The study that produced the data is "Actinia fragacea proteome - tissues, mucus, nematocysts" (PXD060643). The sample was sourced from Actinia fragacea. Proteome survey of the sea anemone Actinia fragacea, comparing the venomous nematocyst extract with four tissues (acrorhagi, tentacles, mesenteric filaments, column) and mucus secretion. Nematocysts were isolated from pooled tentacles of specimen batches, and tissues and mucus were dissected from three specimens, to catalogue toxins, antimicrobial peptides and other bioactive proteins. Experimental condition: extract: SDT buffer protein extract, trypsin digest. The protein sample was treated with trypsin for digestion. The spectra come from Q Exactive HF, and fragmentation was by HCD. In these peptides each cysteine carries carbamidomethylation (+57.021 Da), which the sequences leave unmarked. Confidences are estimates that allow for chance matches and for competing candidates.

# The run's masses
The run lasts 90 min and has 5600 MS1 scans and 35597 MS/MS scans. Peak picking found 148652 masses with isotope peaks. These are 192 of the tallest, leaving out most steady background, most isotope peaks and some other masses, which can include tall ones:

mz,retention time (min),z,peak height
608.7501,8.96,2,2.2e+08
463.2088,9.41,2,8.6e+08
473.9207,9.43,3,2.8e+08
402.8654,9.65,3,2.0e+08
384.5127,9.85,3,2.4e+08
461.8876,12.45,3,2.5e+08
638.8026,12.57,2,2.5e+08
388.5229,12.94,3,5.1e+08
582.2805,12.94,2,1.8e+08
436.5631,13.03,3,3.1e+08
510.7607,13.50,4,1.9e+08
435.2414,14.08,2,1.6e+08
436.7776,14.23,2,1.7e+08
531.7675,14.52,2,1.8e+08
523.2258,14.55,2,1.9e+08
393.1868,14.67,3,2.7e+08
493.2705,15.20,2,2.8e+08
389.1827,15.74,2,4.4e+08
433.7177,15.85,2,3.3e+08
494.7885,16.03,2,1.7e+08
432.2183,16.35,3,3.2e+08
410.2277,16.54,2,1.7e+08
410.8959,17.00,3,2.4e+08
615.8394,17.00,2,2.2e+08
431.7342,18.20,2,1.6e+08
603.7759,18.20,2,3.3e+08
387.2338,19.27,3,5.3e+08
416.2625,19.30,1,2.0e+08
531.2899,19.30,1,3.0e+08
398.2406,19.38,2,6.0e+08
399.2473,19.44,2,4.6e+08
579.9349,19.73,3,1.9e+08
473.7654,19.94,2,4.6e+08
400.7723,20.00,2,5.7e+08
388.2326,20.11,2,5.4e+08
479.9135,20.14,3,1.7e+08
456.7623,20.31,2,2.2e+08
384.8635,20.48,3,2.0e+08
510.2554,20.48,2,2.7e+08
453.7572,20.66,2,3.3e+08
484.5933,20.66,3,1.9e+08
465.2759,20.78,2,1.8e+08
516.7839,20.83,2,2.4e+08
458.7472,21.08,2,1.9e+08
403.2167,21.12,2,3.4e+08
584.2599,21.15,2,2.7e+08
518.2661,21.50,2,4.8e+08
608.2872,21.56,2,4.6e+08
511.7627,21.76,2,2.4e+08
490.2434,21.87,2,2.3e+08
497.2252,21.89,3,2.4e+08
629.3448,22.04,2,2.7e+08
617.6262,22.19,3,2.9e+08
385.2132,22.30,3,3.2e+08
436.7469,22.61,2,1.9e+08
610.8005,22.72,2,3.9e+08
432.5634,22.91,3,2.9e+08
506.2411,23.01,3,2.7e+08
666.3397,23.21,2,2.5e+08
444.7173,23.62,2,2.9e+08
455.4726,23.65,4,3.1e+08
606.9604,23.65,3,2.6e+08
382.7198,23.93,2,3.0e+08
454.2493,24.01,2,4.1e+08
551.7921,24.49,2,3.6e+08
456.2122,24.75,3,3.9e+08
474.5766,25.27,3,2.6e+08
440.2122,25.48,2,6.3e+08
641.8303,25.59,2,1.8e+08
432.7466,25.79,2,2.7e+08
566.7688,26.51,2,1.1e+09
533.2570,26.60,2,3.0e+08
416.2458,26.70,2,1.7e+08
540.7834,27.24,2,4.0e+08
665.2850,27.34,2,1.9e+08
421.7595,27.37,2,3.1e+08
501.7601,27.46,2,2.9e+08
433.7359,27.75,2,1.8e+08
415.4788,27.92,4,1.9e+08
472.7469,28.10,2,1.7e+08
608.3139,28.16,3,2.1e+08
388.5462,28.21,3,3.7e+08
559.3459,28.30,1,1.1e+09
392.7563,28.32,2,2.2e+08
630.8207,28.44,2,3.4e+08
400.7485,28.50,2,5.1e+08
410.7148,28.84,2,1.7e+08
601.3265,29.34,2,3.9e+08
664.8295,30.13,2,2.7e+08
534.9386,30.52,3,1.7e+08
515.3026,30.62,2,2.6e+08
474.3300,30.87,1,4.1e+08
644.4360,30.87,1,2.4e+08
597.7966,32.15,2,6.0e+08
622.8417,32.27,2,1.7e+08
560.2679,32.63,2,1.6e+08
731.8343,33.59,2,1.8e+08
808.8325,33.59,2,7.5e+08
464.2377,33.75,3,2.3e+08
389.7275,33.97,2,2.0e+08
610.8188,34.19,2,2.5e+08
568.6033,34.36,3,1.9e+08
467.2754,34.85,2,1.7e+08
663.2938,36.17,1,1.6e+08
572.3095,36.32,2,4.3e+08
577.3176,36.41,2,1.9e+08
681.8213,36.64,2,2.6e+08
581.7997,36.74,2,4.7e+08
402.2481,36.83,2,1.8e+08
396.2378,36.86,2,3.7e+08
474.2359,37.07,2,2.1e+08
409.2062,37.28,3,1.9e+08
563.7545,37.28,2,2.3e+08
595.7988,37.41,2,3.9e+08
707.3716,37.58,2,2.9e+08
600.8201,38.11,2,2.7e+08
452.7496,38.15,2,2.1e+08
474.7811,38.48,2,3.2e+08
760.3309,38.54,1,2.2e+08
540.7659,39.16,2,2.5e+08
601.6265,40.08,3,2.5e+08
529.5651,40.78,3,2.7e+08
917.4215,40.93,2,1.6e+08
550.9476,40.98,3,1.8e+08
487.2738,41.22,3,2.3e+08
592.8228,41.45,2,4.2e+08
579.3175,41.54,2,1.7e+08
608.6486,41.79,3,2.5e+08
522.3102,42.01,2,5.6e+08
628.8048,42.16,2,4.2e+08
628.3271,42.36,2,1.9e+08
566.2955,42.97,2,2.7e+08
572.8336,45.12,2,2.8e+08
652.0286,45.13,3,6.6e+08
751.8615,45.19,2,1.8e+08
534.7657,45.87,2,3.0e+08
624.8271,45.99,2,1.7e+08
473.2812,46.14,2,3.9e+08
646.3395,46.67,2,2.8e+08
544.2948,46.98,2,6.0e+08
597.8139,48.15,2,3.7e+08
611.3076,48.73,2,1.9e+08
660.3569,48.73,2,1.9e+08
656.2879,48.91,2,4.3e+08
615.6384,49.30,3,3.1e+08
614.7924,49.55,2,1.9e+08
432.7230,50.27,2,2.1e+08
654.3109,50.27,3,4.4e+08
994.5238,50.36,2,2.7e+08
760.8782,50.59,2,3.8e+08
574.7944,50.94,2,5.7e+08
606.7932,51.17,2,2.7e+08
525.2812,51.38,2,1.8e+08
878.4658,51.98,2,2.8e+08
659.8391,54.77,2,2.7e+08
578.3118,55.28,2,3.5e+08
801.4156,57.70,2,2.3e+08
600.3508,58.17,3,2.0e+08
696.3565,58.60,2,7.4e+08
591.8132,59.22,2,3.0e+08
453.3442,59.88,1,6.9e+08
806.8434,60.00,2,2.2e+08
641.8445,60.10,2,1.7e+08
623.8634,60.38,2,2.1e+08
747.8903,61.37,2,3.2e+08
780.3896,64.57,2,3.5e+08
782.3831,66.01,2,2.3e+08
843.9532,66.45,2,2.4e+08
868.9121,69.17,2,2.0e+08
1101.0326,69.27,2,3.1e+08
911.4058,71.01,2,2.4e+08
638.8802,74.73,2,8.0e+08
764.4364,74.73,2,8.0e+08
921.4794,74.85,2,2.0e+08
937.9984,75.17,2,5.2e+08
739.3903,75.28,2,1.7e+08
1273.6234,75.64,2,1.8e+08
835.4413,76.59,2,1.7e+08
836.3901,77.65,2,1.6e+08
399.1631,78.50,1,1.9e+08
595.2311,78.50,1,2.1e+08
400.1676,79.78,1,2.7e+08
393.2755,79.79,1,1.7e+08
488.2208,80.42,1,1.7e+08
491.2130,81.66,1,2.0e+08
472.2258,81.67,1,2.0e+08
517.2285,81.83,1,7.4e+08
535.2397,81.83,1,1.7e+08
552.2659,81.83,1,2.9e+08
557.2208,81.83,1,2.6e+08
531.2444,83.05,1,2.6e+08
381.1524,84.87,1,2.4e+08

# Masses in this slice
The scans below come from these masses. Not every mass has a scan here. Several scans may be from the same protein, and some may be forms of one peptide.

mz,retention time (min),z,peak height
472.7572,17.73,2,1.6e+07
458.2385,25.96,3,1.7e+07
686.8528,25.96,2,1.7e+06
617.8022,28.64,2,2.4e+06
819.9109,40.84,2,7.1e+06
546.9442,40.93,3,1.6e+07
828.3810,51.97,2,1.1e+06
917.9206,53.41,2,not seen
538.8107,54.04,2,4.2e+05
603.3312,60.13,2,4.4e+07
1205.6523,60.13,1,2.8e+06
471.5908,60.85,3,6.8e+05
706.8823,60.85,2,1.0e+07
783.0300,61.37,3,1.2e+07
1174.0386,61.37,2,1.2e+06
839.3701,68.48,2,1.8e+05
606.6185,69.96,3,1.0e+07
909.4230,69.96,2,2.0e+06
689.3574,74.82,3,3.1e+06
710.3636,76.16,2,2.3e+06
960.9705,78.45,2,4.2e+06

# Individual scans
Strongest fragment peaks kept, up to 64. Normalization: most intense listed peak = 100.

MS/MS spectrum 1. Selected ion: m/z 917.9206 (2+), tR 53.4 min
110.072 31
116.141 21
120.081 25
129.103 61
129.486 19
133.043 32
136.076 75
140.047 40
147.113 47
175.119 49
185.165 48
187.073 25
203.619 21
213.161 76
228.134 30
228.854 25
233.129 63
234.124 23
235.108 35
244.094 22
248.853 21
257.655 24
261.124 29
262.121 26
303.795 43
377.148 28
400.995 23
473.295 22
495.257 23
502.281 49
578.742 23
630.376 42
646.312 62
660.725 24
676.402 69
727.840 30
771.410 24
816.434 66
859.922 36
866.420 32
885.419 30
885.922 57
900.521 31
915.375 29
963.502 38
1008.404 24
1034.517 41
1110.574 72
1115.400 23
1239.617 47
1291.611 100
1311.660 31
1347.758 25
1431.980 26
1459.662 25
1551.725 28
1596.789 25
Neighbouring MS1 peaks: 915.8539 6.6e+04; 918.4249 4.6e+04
Proposed sequence: DFNM[+15.9949]AEFFGEKPVMR at M+1 (0.99)
Ions assigned:
m/z 175.12: y1+
m/z 502.28: y4+
m/z 630.38: y5+
m/z 816.43: y7+
m/z 963.50: y8+
m/z 1110.57: y9+
m/z 1239.62: y10+
m/z 377.15: b3+
m/z 235.11: a2+
m/z 885.42: precursor-CH4SO++
m/z 120.08: imm(F)
m/z 885.92: precursor-CH4SO++ isotope

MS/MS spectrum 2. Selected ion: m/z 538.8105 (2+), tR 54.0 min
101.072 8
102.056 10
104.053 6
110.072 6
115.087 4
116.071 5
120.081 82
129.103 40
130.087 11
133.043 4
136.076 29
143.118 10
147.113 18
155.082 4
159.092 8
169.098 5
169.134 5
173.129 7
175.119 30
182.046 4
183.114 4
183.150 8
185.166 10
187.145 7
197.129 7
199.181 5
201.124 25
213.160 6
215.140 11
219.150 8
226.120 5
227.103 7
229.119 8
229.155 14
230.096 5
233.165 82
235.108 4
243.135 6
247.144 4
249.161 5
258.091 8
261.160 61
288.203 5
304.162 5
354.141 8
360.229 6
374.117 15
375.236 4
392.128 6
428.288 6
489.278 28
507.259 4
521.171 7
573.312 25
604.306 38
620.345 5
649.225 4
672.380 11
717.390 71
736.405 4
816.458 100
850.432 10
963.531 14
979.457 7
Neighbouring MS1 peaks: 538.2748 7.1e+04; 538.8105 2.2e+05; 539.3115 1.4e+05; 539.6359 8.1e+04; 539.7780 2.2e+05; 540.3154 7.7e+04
Proposed sequence: LFVLDNSLR (0.99)
Ions assigned:
m/z 175.12: y1+
m/z 288.20: y2+
m/z 375.24: y3+
m/z 489.28: y4+
m/z 604.31: y5+
m/z 717.39: y6+
m/z 816.46: y7+
m/z 963.53: y8+
m/z 261.16: b2+
m/z 360.23: b3+
m/z 233.17: a2+
m/z 173.13: int. SL-CO
m/z 183.11: int. SL-H2O
m/z 185.17: int. VL-CO
m/z 201.12: int. SL
m/z 213.16: int. VL
m/z 219.15: int. FV-CO
m/z 229.12: int. LD
m/z 247.14: int. FV
m/z 120.08: imm(F)

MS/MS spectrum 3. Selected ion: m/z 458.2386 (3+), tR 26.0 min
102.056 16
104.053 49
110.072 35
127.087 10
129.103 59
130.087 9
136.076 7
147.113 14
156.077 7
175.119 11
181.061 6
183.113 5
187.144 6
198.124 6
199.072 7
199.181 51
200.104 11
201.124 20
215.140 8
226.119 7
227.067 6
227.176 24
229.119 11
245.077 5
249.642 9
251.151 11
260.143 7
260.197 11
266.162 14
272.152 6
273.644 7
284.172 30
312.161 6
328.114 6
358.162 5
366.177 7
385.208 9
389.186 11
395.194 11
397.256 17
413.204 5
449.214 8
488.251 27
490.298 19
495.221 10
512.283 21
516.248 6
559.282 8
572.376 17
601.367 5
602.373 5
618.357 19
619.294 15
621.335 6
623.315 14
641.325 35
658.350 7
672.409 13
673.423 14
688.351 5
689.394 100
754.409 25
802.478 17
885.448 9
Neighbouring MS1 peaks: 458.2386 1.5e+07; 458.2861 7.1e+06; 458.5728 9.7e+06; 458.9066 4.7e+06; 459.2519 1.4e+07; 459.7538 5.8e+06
Proposed sequence: MKEVMLEDLHK (0.99)
Ions assigned:
m/z 147.11: y1+
m/z 284.17: y2+
m/z 397.26: y3+
m/z 512.28: y4+
m/z 641.33: y5+
m/z 754.41: y6+
m/z 885.45: y7+
m/z 621.34: y10++
m/z 260.14: b2+
m/z 389.19: b3+
m/z 488.25: b4+
m/z 619.29: b5+
m/z 129.10: y1-H2O+
m/z 130.09: y1-NH3+
m/z 266.16: y2-H2O+
m/z 623.32: y5-H2O+
m/z 312.16: y5-H2O++
m/z 358.16: int. LED
m/z 366.18: int. DLH
m/z 495.22: int. EDLH
m/z 102.06: imm(E)
m/z 104.05: imm(M)
m/z 110.07: imm(H)

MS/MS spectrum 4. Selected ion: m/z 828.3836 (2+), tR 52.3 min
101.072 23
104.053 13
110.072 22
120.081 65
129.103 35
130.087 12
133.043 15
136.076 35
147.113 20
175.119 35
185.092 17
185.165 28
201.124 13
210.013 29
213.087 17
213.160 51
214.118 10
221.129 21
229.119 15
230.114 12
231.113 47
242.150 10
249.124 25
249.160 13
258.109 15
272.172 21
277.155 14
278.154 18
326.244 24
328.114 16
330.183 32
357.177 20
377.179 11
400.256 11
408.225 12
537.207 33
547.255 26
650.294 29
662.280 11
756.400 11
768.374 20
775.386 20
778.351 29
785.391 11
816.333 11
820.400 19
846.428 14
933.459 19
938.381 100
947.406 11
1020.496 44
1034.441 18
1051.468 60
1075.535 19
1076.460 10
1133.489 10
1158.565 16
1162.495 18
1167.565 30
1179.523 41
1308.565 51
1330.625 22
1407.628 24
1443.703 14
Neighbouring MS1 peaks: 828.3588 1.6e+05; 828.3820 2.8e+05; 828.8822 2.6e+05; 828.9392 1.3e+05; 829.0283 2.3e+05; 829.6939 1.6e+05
Proposed sequence: FTVEQICQLCSDR (0.99)
Ions assigned:
m/z 175.12: y1+
m/z 377.18: y3+
m/z 537.21: y4+
m/z 650.29: y5+
m/z 778.35: y6+
m/z 938.38: y7+
m/z 1051.47: y8+
m/z 1179.52: y9+
m/z 1308.57: y10+
m/z 1407.63: y11+
m/z 249.12: b2+
m/z 1034.44: y8-NH3+
m/z 1162.50: y9-NH3+
m/z 231.11: b2-H2O+
m/z 330.18: b3-H2O+
m/z 221.13: a2+
m/z 201.12: int. TV
m/z 229.12: int. VE
m/z 230.11: int. EQ-CO
m/z 242.15: int. QI
m/z 258.11: int. EQ
m/z 357.18: int. VEQ
m/z 101.07: imm(Q)
m/z 120.08: imm(F)
m/z 133.04: imm(C(cam))

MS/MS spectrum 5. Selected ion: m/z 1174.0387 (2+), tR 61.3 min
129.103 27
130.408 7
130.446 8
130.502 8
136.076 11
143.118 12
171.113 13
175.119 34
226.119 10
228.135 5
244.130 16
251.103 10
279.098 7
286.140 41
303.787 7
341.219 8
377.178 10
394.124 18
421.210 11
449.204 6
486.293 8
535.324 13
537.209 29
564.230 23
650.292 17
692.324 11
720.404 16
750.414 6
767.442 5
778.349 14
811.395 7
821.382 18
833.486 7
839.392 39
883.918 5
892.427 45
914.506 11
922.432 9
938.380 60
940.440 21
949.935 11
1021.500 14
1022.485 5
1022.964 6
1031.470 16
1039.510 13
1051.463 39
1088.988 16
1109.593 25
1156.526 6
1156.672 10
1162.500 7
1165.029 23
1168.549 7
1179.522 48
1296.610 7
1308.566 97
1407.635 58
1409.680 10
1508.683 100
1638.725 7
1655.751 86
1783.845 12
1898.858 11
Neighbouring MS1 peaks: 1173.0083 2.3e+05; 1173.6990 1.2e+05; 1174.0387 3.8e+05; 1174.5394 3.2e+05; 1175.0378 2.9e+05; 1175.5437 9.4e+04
Relative to scan 4, the neutral mass is about 691.31 Da heavier. The peaks in common include that scan's y4+, y5+, y6+, y7+, y8+, y9+, y10+ and y11+. Shifted by that mass: that scan's b2+ to 940.44 (b8+ here).
Proposed sequence: GIDYDKFTVEQICQLCSDR (0.99)
Ions assigned:
m/z 175.12: y1+
m/z 377.18: y3+
m/z 537.21: y4+
m/z 650.29: y5+
m/z 778.35: y6+
m/z 938.38: y7+
m/z 1051.46: y8+
m/z 1179.52: y9+
m/z 1308.57: y10+
m/z 1407.64: y11+
m/z 1508.68: y12+
m/z 1655.75: y13+
m/z 1783.85: y14+
m/z 892.43: y14++
m/z 1898.86: y15+
m/z 949.94: y15++
m/z 1031.47: y16++
m/z 1088.99: y17++
m/z 171.11: b2+
m/z 286.14: b3+
m/z 449.20: b4+
m/z 564.23: b5+
m/z 692.32: b6+
m/z 839.39: b7+
m/z 940.44: b8+
m/z 1039.51: b9+
m/z 1168.55: b10+
m/z 1296.61: b11+
m/z 1162.50: y9-NH3+
m/z 1638.73: y13-NH3+
m/z 883.92: y14-NH3++
m/z 1022.96: y16-NH3++
m/z 821.38: b7-H2O+
m/z 922.43: b8-H2O+
m/z 1021.50: b9-H2O+
m/z 1022.49: b9-NH3+
m/z 143.12: a2+
m/z 421.21: a4+
m/z 811.40: a7+
m/z 1165.03: precursor-H2O++
m/z 244.13: int. DK
m/z 251.10: int. DY-CO
m/z 279.10: int. DY
m/z 394.12: int. DYD
m/z 136.08: imm(Y)

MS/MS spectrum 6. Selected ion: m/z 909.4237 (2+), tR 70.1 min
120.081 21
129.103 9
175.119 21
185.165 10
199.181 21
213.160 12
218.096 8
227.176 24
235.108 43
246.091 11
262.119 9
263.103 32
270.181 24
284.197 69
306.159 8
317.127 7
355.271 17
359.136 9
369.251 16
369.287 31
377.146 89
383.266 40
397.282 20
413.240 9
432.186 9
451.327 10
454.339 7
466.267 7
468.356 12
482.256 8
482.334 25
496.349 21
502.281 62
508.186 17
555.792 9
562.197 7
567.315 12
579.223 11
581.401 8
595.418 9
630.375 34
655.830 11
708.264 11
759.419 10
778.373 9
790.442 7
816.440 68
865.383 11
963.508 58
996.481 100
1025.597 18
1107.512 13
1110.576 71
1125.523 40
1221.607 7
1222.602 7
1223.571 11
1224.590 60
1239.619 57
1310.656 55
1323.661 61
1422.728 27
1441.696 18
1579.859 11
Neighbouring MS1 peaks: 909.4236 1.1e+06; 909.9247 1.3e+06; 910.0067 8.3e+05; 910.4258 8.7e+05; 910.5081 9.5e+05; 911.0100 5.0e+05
Proposed sequence: DFNMAEFFGEKPVMR (0.99)
Ions assigned:
m/z 175.12: y1+
m/z 306.16: y2+
m/z 502.28: y4+
m/z 630.38: y5+
m/z 759.42: y6+
m/z 816.44: y7+
m/z 963.51: y8+
m/z 482.26: y8++
m/z 1110.58: y9+
m/z 555.79: y9++
m/z 1239.62: y10+
m/z 1310.66: y11+
m/z 655.83: y11++
m/z 1441.70: y12+
m/z 778.37: y13++
m/z 263.10: b2+
m/z 377.15: b3+
m/z 508.19: b4+
m/z 579.22: b5+
m/z 708.26: b6+
m/z 1221.61: y10-H2O+
m/z 1222.60: y10-NH3+
m/z 359.14: b3-H2O+
m/z 562.20: b5-NH3+
m/z 235.11: a2+
m/z 218.10: int. NM-CO
m/z 246.09: int. NM
m/z 262.12: int. FN
m/z 317.13: int. NMA
m/z 120.08: imm(F)
Probable co-eluting peptide: ILGLVVVEPCTATATFK (2+), giving b2+ 227.18, b3+ 284.20, b4+ 397.28, y4+ 466.27, b5+ 496.35, y5+ 567.32, b6+ 595.42, y9+ 996.48, y10+ 1125.52, y11+ 1224.59, y12+ 1323.66, y13+ 1422.73

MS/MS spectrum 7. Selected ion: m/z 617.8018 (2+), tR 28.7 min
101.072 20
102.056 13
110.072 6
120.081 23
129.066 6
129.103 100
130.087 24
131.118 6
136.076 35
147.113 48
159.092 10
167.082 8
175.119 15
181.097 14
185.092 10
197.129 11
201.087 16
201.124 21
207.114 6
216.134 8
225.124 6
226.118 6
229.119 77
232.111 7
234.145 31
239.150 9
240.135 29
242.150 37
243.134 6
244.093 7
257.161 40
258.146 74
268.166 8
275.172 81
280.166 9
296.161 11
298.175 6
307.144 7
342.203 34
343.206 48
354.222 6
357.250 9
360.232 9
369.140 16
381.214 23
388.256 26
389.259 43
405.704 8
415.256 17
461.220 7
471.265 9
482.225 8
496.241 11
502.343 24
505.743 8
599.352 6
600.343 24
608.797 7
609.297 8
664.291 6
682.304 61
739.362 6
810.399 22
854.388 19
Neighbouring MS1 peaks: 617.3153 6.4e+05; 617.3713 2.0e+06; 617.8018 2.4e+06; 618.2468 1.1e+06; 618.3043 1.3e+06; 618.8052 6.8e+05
Proposed sequence: [-17.0265]-QLAEKGEDFSK (0.99)
Ions assigned:
m/z 147.11: y1+
m/z 234.15: y2+
m/z 381.21: y3+
m/z 496.24: y4+
m/z 682.30: y6+
m/z 810.40: y7+
m/z 405.70: y7++
m/z 505.74: y9++
m/z 225.12: b2+
m/z 296.16: b3+
m/z 739.36: b7+
m/z 854.39: b8+
m/z 129.10: y1-H2O+
m/z 130.09: y1-NH3+
m/z 216.13: y2-H2O+
m/z 664.29: y6-H2O+
m/z 461.22: y8-H2O++
m/z 207.11: b2-H2O+
m/z 197.13: a2+
m/z 268.17: a3+
m/z 608.80: precursor-H2O++
m/z 101.07: imm(Q)
m/z 102.06: imm(E)
m/z 120.08: imm(F)
m/z 609.30: precursor-H2O++ isotope

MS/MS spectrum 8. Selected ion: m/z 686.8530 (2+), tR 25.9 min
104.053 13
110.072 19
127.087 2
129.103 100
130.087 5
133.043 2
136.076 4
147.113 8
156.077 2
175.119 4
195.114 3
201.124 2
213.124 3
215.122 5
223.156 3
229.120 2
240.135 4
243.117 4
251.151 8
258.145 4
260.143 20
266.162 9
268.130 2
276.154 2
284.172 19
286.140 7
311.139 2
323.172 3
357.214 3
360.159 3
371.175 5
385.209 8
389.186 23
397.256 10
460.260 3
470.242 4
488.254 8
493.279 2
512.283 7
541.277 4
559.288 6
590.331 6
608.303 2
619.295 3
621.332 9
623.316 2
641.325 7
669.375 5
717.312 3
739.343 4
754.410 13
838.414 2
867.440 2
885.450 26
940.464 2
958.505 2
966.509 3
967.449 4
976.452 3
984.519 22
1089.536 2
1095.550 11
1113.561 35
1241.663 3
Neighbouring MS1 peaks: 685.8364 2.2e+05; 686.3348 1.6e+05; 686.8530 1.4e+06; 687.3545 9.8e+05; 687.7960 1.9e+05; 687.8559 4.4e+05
Same neutral mass as scan 3, in a different charge state and at about the same time. Shared peaks include that scan's y1+, y2+, y3+, y4+, y5+, y6+, y7+ and y10++.
Proposed sequence: MKEVMLEDLHK (0.99)
Ions assigned:
m/z 147.11: y1+
m/z 284.17: y2+
m/z 397.26: y3+
m/z 512.28: y4+
m/z 641.33: y5+
m/z 754.41: y6+
m/z 885.45: y7+
m/z 984.52: y8+
m/z 1113.56: y9+
m/z 1241.66: y10+
m/z 621.33: y10++
m/z 260.14: b2+
m/z 389.19: b3+
m/z 488.25: b4+
m/z 619.30: b5+
m/z 976.45: b8+
m/z 1089.54: b9+
m/z 129.10: y1-H2O+
m/z 130.09: y1-NH3+
m/z 266.16: y2-H2O+
m/z 623.32: y5-H2O+
m/z 867.44: y7-H2O+
m/z 966.51: y8-H2O+
m/z 1095.55: y9-H2O+
m/z 243.12: b2-NH3+
m/z 371.18: b3-H2O+
m/z 470.24: b4-H2O+
m/z 460.26: a4+
m/z 201.12: int. EV-CO
m/z 223.16: int. LH-CO
m/z 229.12: int. EV
m/z 240.14: int. KE-H2O
m/z 251.15: int. LH
m/z 258.15: int. KE
m/z 357.21: int. KEV
m/z 360.16: int. EVM
m/z 104.05: imm(M)
m/z 110.07: imm(H)

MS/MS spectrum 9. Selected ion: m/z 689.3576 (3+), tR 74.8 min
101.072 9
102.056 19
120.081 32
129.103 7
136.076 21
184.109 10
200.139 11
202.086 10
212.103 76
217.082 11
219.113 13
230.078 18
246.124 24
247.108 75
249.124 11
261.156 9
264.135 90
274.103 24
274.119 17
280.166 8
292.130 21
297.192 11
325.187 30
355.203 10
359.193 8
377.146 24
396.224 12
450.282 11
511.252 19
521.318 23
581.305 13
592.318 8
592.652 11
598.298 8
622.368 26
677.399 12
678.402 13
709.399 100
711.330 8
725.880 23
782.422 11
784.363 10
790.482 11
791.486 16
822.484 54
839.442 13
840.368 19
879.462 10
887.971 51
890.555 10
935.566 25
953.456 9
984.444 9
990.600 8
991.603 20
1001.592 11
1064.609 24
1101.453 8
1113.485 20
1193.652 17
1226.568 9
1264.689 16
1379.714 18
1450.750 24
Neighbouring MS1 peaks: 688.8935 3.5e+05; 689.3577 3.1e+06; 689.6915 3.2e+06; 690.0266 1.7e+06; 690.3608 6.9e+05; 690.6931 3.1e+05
Proposed sequence: QYPNIADAEELLSTAFRK (0.99)
Ions assigned:
m/z 450.28: y3+
m/z 521.32: y4+
m/z 622.37: y5+
m/z 709.40: y6+
m/z 355.20: y6++
m/z 822.48: y7+
m/z 935.57: y8+
m/z 1064.61: y9+
m/z 1193.65: y10+
m/z 1264.69: y11+
m/z 1379.71: y12+
m/z 1450.75: y13+
m/z 725.88: y13++
m/z 782.42: y14++
m/z 839.44: y15++
m/z 887.97: y16++
m/z 592.32: y16+++
m/z 292.13: b2+
m/z 129.10: y1-H2O+
m/z 879.46: y16-NH3++
m/z 274.12: b2-H2O+
m/z 598.30: b5-H2O+
m/z 784.36: b7-H2O+
m/z 984.44: b9-H2O+
m/z 1113.49: b10-H2O+
m/z 1226.57: b11-H2O+
m/z 101.07: a1+
m/z 264.14: a2+
m/z 184.11: int. PN-CO
m/z 212.10: int. PN
m/z 219.11: int. AF
m/z 325.19: int. PNI
m/z 396.22: int. PNIA
m/z 511.25: int. PNIAD
m/z 102.06: imm(E)
m/z 120.08: imm(F)
m/z 136.08: imm(Y)
m/z 592.65: y16+++ isotope

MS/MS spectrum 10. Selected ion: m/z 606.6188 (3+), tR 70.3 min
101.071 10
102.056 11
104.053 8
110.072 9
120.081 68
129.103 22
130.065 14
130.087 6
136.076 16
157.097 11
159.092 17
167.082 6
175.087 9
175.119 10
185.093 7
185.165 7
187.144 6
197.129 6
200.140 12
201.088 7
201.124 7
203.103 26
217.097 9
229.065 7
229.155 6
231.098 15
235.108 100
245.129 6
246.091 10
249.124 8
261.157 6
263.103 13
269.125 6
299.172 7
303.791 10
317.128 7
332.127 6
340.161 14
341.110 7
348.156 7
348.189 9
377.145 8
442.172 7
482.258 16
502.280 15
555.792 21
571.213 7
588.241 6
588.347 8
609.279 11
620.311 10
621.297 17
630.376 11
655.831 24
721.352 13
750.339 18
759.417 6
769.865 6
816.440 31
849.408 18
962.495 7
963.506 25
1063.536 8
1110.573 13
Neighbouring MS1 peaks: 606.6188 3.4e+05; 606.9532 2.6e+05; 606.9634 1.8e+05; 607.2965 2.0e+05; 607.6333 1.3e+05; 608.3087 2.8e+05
The same neutral mass as scan 6, in a different charge state and at about the same time. The peaks in common include scan 6's y5+, y6+, y7+, y8+, y8++, y9+, y9++ and y11++.
Proposed sequence: DFNMAEFFGEKPVMR (0.99)
Ions assigned:
m/z 175.12: y1+
m/z 502.28: y4+
m/z 630.38: y5+
m/z 759.42: y6+
m/z 816.44: y7+
m/z 963.51: y8+
m/z 482.26: y8++
m/z 1110.57: y9+
m/z 555.79: y9++
m/z 620.31: y10++
m/z 655.83: y11++
m/z 721.35: y12++
m/z 263.10: b2+
m/z 377.15: b3+
m/z 769.87: y13-NH3++
m/z 235.11: a2+
m/z 197.13: int. PV
m/z 201.09: int. AE
m/z 246.09: int. NM
m/z 317.13: int. NMA
m/z 332.13: int. MAE
m/z 348.16: int. AEF
m/z 102.06: imm(E)
m/z 104.05: imm(M)
m/z 120.08: imm(F)

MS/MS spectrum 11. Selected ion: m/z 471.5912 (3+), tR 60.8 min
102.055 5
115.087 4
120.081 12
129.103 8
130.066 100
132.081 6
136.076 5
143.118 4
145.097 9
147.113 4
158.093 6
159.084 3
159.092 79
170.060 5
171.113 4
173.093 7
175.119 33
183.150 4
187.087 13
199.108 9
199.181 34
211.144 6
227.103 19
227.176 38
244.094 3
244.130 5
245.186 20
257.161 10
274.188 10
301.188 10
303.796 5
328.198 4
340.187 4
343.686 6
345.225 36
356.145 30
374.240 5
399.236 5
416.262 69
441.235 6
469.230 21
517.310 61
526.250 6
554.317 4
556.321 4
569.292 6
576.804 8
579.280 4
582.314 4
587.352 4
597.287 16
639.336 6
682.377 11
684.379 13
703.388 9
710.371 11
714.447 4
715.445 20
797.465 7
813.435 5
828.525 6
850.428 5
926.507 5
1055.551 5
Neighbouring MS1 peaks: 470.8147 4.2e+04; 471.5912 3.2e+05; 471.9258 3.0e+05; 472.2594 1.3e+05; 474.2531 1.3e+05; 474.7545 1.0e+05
Proposed sequence: LPEELGAWTAAVR (0.99)
Ions assigned:
m/z 175.12: y1+
m/z 274.19: y2+
m/z 345.23: y3+
m/z 416.26: y4+
m/z 517.31: y5+
m/z 703.39: y6+
m/z 211.14: b2+
m/z 340.19: b3+
m/z 469.23: b4+
m/z 582.31: b5+
m/z 639.34: b6+
m/z 710.37: b7+
m/z 158.09: y1-NH3+
m/z 257.16: y2-NH3+
m/z 328.20: y3-NH3+
m/z 399.24: y4-NH3+
m/z 343.69: y6-NH3++
m/z 813.44: y8-H2O+
m/z 183.15: a2+
m/z 441.24: a4+
m/z 554.32: a5+
m/z 682.38: a7+
m/z 143.12: int. LG-CO
m/z 145.10: int. TA-CO
m/z 171.11: int. LG
m/z 173.09: int. TA
m/z 199.11: int. PE-CO
m/z 227.10: int. PE
m/z 244.13: int. TAA
m/z 356.15: int. PEE
m/z 526.25: int. PEELG
m/z 597.29: int. PEELGA
m/z 102.06: imm(E)
m/z 159.09: imm(W)

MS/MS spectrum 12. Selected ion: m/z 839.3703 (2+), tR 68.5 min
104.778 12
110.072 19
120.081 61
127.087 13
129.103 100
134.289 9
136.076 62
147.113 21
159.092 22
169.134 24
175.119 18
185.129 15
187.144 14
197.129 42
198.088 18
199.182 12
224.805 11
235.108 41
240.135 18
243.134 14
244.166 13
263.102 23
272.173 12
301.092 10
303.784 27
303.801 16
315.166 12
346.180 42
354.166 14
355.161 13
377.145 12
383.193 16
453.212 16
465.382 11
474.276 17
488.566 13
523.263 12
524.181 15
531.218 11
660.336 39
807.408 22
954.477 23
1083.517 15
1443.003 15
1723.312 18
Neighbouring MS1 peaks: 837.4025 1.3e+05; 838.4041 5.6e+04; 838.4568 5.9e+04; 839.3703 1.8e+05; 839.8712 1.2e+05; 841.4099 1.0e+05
Proposed sequence: DFNM[+15.9949]AEFFGEKPVM (0.99)
Ions assigned:
m/z 346.18: y3+
m/z 474.28: y4+
m/z 660.34: y6+
m/z 807.41: y7+
m/z 954.48: y8+
m/z 1083.52: y9+
m/z 263.10: b2+
m/z 377.15: b3+
m/z 524.18: b4+
m/z 531.22: b5-CH4SO+
m/z 235.11: a2+
m/z 315.17: int. GEK
m/z 120.08: imm(F)

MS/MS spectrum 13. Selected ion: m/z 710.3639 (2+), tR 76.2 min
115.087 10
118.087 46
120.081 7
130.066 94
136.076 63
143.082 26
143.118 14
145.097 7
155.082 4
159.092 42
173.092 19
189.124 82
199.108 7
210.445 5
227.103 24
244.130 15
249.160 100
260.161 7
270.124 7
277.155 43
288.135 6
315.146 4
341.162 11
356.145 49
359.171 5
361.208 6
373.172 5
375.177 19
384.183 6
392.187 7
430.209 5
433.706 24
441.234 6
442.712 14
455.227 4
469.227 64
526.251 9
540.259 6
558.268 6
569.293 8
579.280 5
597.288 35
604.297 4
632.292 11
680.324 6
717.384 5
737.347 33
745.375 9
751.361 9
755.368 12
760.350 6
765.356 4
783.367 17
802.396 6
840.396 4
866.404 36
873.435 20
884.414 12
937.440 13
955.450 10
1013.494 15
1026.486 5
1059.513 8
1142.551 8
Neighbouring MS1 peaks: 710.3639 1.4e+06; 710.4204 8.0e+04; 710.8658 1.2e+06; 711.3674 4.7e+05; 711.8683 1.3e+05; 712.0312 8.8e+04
Proposed sequence: YLPEELGAWTAAV (0.99)
Ions assigned:
m/z 118.09: y1+
m/z 189.12: y2+
m/z 260.16: y3+
m/z 361.21: y4+
m/z 277.16: b2+
m/z 632.29: b5+
m/z 745.38: b6+
m/z 802.40: b7+
m/z 873.44: b8+
m/z 1059.51: b9+
m/z 1142.55: b10-H2O+
m/z 249.16: a2+
m/z 604.30: a5+
m/z 717.38: a6+
m/z 244.13: int. TAA
m/z 315.15: int. GAW
m/z 341.16: int. AWT-H2O
m/z 356.15: int. PEE
m/z 359.17: int. AWT
m/z 430.21: int. AWTA
m/z 469.23: int. LPEE
m/z 526.25: int. PEELG
m/z 597.29: int. PEELGA
m/z 136.08: imm(Y)
m/z 159.09: imm(W)

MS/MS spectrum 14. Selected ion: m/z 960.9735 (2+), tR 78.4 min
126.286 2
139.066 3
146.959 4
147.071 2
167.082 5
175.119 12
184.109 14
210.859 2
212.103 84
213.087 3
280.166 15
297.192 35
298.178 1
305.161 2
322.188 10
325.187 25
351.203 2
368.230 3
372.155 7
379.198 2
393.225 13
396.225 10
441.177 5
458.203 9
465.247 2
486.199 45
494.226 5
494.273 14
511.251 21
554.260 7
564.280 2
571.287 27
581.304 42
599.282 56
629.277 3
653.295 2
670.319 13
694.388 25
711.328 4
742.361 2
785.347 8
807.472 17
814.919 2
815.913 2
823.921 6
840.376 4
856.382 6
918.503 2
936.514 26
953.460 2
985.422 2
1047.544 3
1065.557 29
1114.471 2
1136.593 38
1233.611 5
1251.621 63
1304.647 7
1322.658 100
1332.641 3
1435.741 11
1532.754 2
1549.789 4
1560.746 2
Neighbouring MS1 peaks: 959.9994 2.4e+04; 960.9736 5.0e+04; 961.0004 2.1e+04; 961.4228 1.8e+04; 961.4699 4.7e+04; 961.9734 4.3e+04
Proposed sequence: [-17.0265]-QYPNIADAEELLSTAFR (0.99)
Ions assigned:
m/z 175.12: y1+
m/z 322.19: y2+
m/z 393.23: y3+
m/z 494.27: y4+
m/z 581.30: y5+
m/z 694.39: y6+
m/z 807.47: y7+
m/z 936.51: y8+
m/z 1065.56: y9+
m/z 1136.59: y10+
m/z 1251.62: y11+
m/z 1322.66: y12+
m/z 1435.74: y13+
m/z 1549.79: y14+
m/z 823.92: y15++
m/z 372.16: b3+
m/z 486.20: b4+
m/z 599.28: b5+
m/z 670.32: b6+
m/z 785.35: b7+
m/z 856.38: b8+
m/z 985.42: b9+
m/z 1114.47: b10+
m/z 305.16: y2-NH3+
m/z 564.28: y5-NH3+
m/z 918.50: y8-H2O+
m/z 1047.54: y9-H2O+
m/z 1233.61: y11-H2O+
m/z 1304.65: y12-H2O+
m/z 1532.75: y14-NH3+
m/z 814.92: y15-H2O++
m/z 653.30: b6-NH3+
m/z 458.20: a4+
m/z 571.29: a5+
m/z 184.11: int. PN-CO
m/z 212.10: int. PN
m/z 325.19: int. PNI
m/z 396.23: int. PNIA
m/z 511.25: int. PNIAD

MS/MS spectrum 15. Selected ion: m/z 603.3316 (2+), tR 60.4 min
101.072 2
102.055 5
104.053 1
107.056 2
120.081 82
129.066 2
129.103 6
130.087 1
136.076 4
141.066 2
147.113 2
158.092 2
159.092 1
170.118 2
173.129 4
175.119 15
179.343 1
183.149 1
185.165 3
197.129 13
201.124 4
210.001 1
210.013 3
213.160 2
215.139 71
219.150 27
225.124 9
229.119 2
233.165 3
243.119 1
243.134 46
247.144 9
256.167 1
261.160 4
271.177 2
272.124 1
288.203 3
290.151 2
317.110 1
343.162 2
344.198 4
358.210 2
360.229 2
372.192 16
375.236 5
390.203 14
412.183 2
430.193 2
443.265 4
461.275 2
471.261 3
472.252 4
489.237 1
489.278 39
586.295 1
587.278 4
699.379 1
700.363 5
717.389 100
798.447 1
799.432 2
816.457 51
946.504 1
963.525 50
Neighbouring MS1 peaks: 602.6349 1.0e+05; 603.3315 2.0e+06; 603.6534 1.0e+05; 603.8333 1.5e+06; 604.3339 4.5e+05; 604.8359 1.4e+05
Compared with scan 2, this peptide measures about 129.04 Da heavier. Recurring here: scan 2's y1+, y2+, y3+, y7+ and y8+. Shifted by that mass: that scan's b2+ to 390.20 (b3+ here).
Proposed sequence: ELFVLDNSLR (0.99)
Ions assigned:
m/z 175.12: y1+
m/z 288.20: y2+
m/z 375.24: y3+
m/z 816.46: y7+
m/z 963.53: y8+
m/z 243.13: b2+
m/z 390.20: b3+
m/z 717.39: b6+
m/z 158.09: y1-NH3+
m/z 271.18: y2-NH3+
m/z 358.21: y3-NH3+
m/z 472.25: y4-NH3+
m/z 586.30: y5-H2O+
m/z 587.28: y5-NH3+
m/z 700.36: y6-NH3+
m/z 798.45: y7-H2O+
m/z 799.43: y7-NH3+
m/z 946.50: y8-NH3+
m/z 225.12: b2-H2O+
m/z 372.19: b3-H2O+
m/z 471.26: b4-H2O+
m/z 699.38: b6-H2O+
m/z 102.06: a1+
m/z 215.14: a2+
m/z 173.13: int. SL-CO
m/z 185.17: int. VL-CO
m/z 201.12: int. SL
m/z 213.16: int. VL
m/z 219.15: int. FV-CO
m/z 229.12: int. LD
m/z 233.17: int. LF-CO
m/z 247.14: int. FV
m/z 261.16: int. LF
m/z 317.11: int. DNS
m/z 343.16: int. LDN
m/z 360.23: int. LFV
m/z 430.19: int. LDNS
m/z 120.08: imm(F)

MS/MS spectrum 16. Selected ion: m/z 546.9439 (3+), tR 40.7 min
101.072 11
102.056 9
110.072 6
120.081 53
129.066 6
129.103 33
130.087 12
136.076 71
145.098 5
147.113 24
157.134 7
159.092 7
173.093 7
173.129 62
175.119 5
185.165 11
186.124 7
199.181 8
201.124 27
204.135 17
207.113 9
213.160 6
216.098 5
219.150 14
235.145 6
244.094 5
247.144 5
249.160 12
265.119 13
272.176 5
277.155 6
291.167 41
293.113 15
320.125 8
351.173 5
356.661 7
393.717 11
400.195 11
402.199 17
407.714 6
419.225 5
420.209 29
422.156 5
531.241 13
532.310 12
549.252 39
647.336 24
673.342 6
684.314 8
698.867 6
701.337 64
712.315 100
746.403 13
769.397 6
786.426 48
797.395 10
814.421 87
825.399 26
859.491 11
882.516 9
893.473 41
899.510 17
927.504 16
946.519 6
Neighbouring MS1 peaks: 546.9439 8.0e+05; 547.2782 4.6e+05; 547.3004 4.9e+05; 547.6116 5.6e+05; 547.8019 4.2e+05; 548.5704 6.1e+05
Proposed sequence: NERPFGLIYEESGK (0.99)
Ions assigned:
m/z 147.11: y1+
m/z 204.14: y2+
m/z 291.17: y3+
m/z 420.21: y4+
m/z 549.25: y5+
m/z 712.32: y6+
m/z 356.66: y6++
m/z 825.40: y7+
m/z 244.09: b2+
m/z 400.20: b3+
m/z 701.34: b6+
m/z 351.17: b6++
m/z 814.42: b7+
m/z 407.71: b7++
m/z 927.50: b8+
m/z 129.10: y1-H2O+
m/z 130.09: y1-NH3+
m/z 186.12: y2-H2O+
m/z 402.20: y4-H2O+
m/z 531.24: y5-H2O+
m/z 684.31: b6-NH3+
m/z 797.40: b7-NH3+
m/z 216.10: a2+
m/z 673.34: a6+
m/z 786.43: a7+
m/z 899.51: a8+
m/z 249.16: int. IY-CO
m/z 265.12: int. YE-CO
m/z 277.16: int. IY
m/z 293.11: int. YE
m/z 422.16: int. YEE
m/z 102.06: imm(E)
m/z 120.08: imm(F)
m/z 136.08: imm(Y)

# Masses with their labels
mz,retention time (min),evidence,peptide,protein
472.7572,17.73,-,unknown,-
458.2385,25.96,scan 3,MKEVMLEDLHK,Uncharacterized protein LOC116306116 (A0A6P8IXB5)
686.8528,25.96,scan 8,MKEVMLEDLHK,Uncharacterized protein LOC116306116 (A0A6P8IXB5)
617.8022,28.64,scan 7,[-17.0265]-QLAEKGEDFSK,Uncharacterized protein LOC116306116 (A0A6P8IXB5)
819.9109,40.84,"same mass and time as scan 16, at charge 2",NERPFGLIYEESGK,Uncharacterized protein LOC116306116 (A0A6P8IXB5)
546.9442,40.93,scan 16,NERPFGLIYEESGK,Uncharacterized protein LOC116306116 (A0A6P8IXB5)
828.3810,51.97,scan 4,FTVEQICQLCSDR,Uncharacterized protein LOC116306116 (A0A6P8IXB5)
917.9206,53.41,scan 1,DFNM[+15.9949]AEFFGEKPVMR at M+1,Uncharacterized protein LOC116306116 (A0A6P8IXB5)
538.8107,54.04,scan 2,LFVLDNSLR,Uncharacterized protein LOC116306116 (A0A6P8IXB5)
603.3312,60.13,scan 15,ELFVLDNSLR,Uncharacterized protein LOC116306116 (A0A6P8IXB5)
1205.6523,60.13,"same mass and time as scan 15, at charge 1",ELFVLDNSLR,Uncharacterized protein LOC116306116 (A0A6P8IXB5)
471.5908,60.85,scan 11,LPEELGAWTAAVR,Uncharacterized protein LOC116306116 (A0A6P8IXB5)
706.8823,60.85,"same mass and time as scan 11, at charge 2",LPEELGAWTAAVR,Uncharacterized protein LOC116306116 (A0A6P8IXB5)
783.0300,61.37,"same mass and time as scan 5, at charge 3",GIDYDKFTVEQICQLCSDR,Uncharacterized protein LOC116306116 (A0A6P8IXB5)
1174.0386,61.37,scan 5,GIDYDKFTVEQICQLCSDR,Uncharacterized protein LOC116306116 (A0A6P8IXB5)
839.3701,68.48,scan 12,DFNM[+15.9949]AEFFGEKPVM,Uncharacterized protein LOC116306116 (A0A6P8IXB5)
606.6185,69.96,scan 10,DFNMAEFFGEKPVMR,Uncharacterized protein LOC116306116 (A0A6P8IXB5)
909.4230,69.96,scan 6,DFNMAEFFGEKPVMR,Uncharacterized protein LOC116306116 (A0A6P8IXB5)
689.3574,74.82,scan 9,QYPNIADAEELLSTAFRK,Uncharacterized protein LOC116306116 (A0A6P8IXB5)
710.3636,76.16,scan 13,YLPEELGAWTAAV,Uncharacterized protein LOC116306116 (A0A6P8IXB5)
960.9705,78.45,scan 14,[-17.0265]-QYPNIADAEELLSTAFR,Uncharacterized protein LOC116306116 (A0A6P8IXB5)

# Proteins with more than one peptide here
- Scans 1, 2, 3, 4, 5, 6, 7, 8, 9, 10, 11, 12, 13, 14, 15 and 16: 13 peptides of Uncharacterized protein LOC116306116 (LOC116306116, A0A6P8IXB5, Actinia tenebrosa). These scans cover residues 28-37, 85-95, 142-160, 205-232, 354-368, 400-410 and 528-545 of its 558 residues.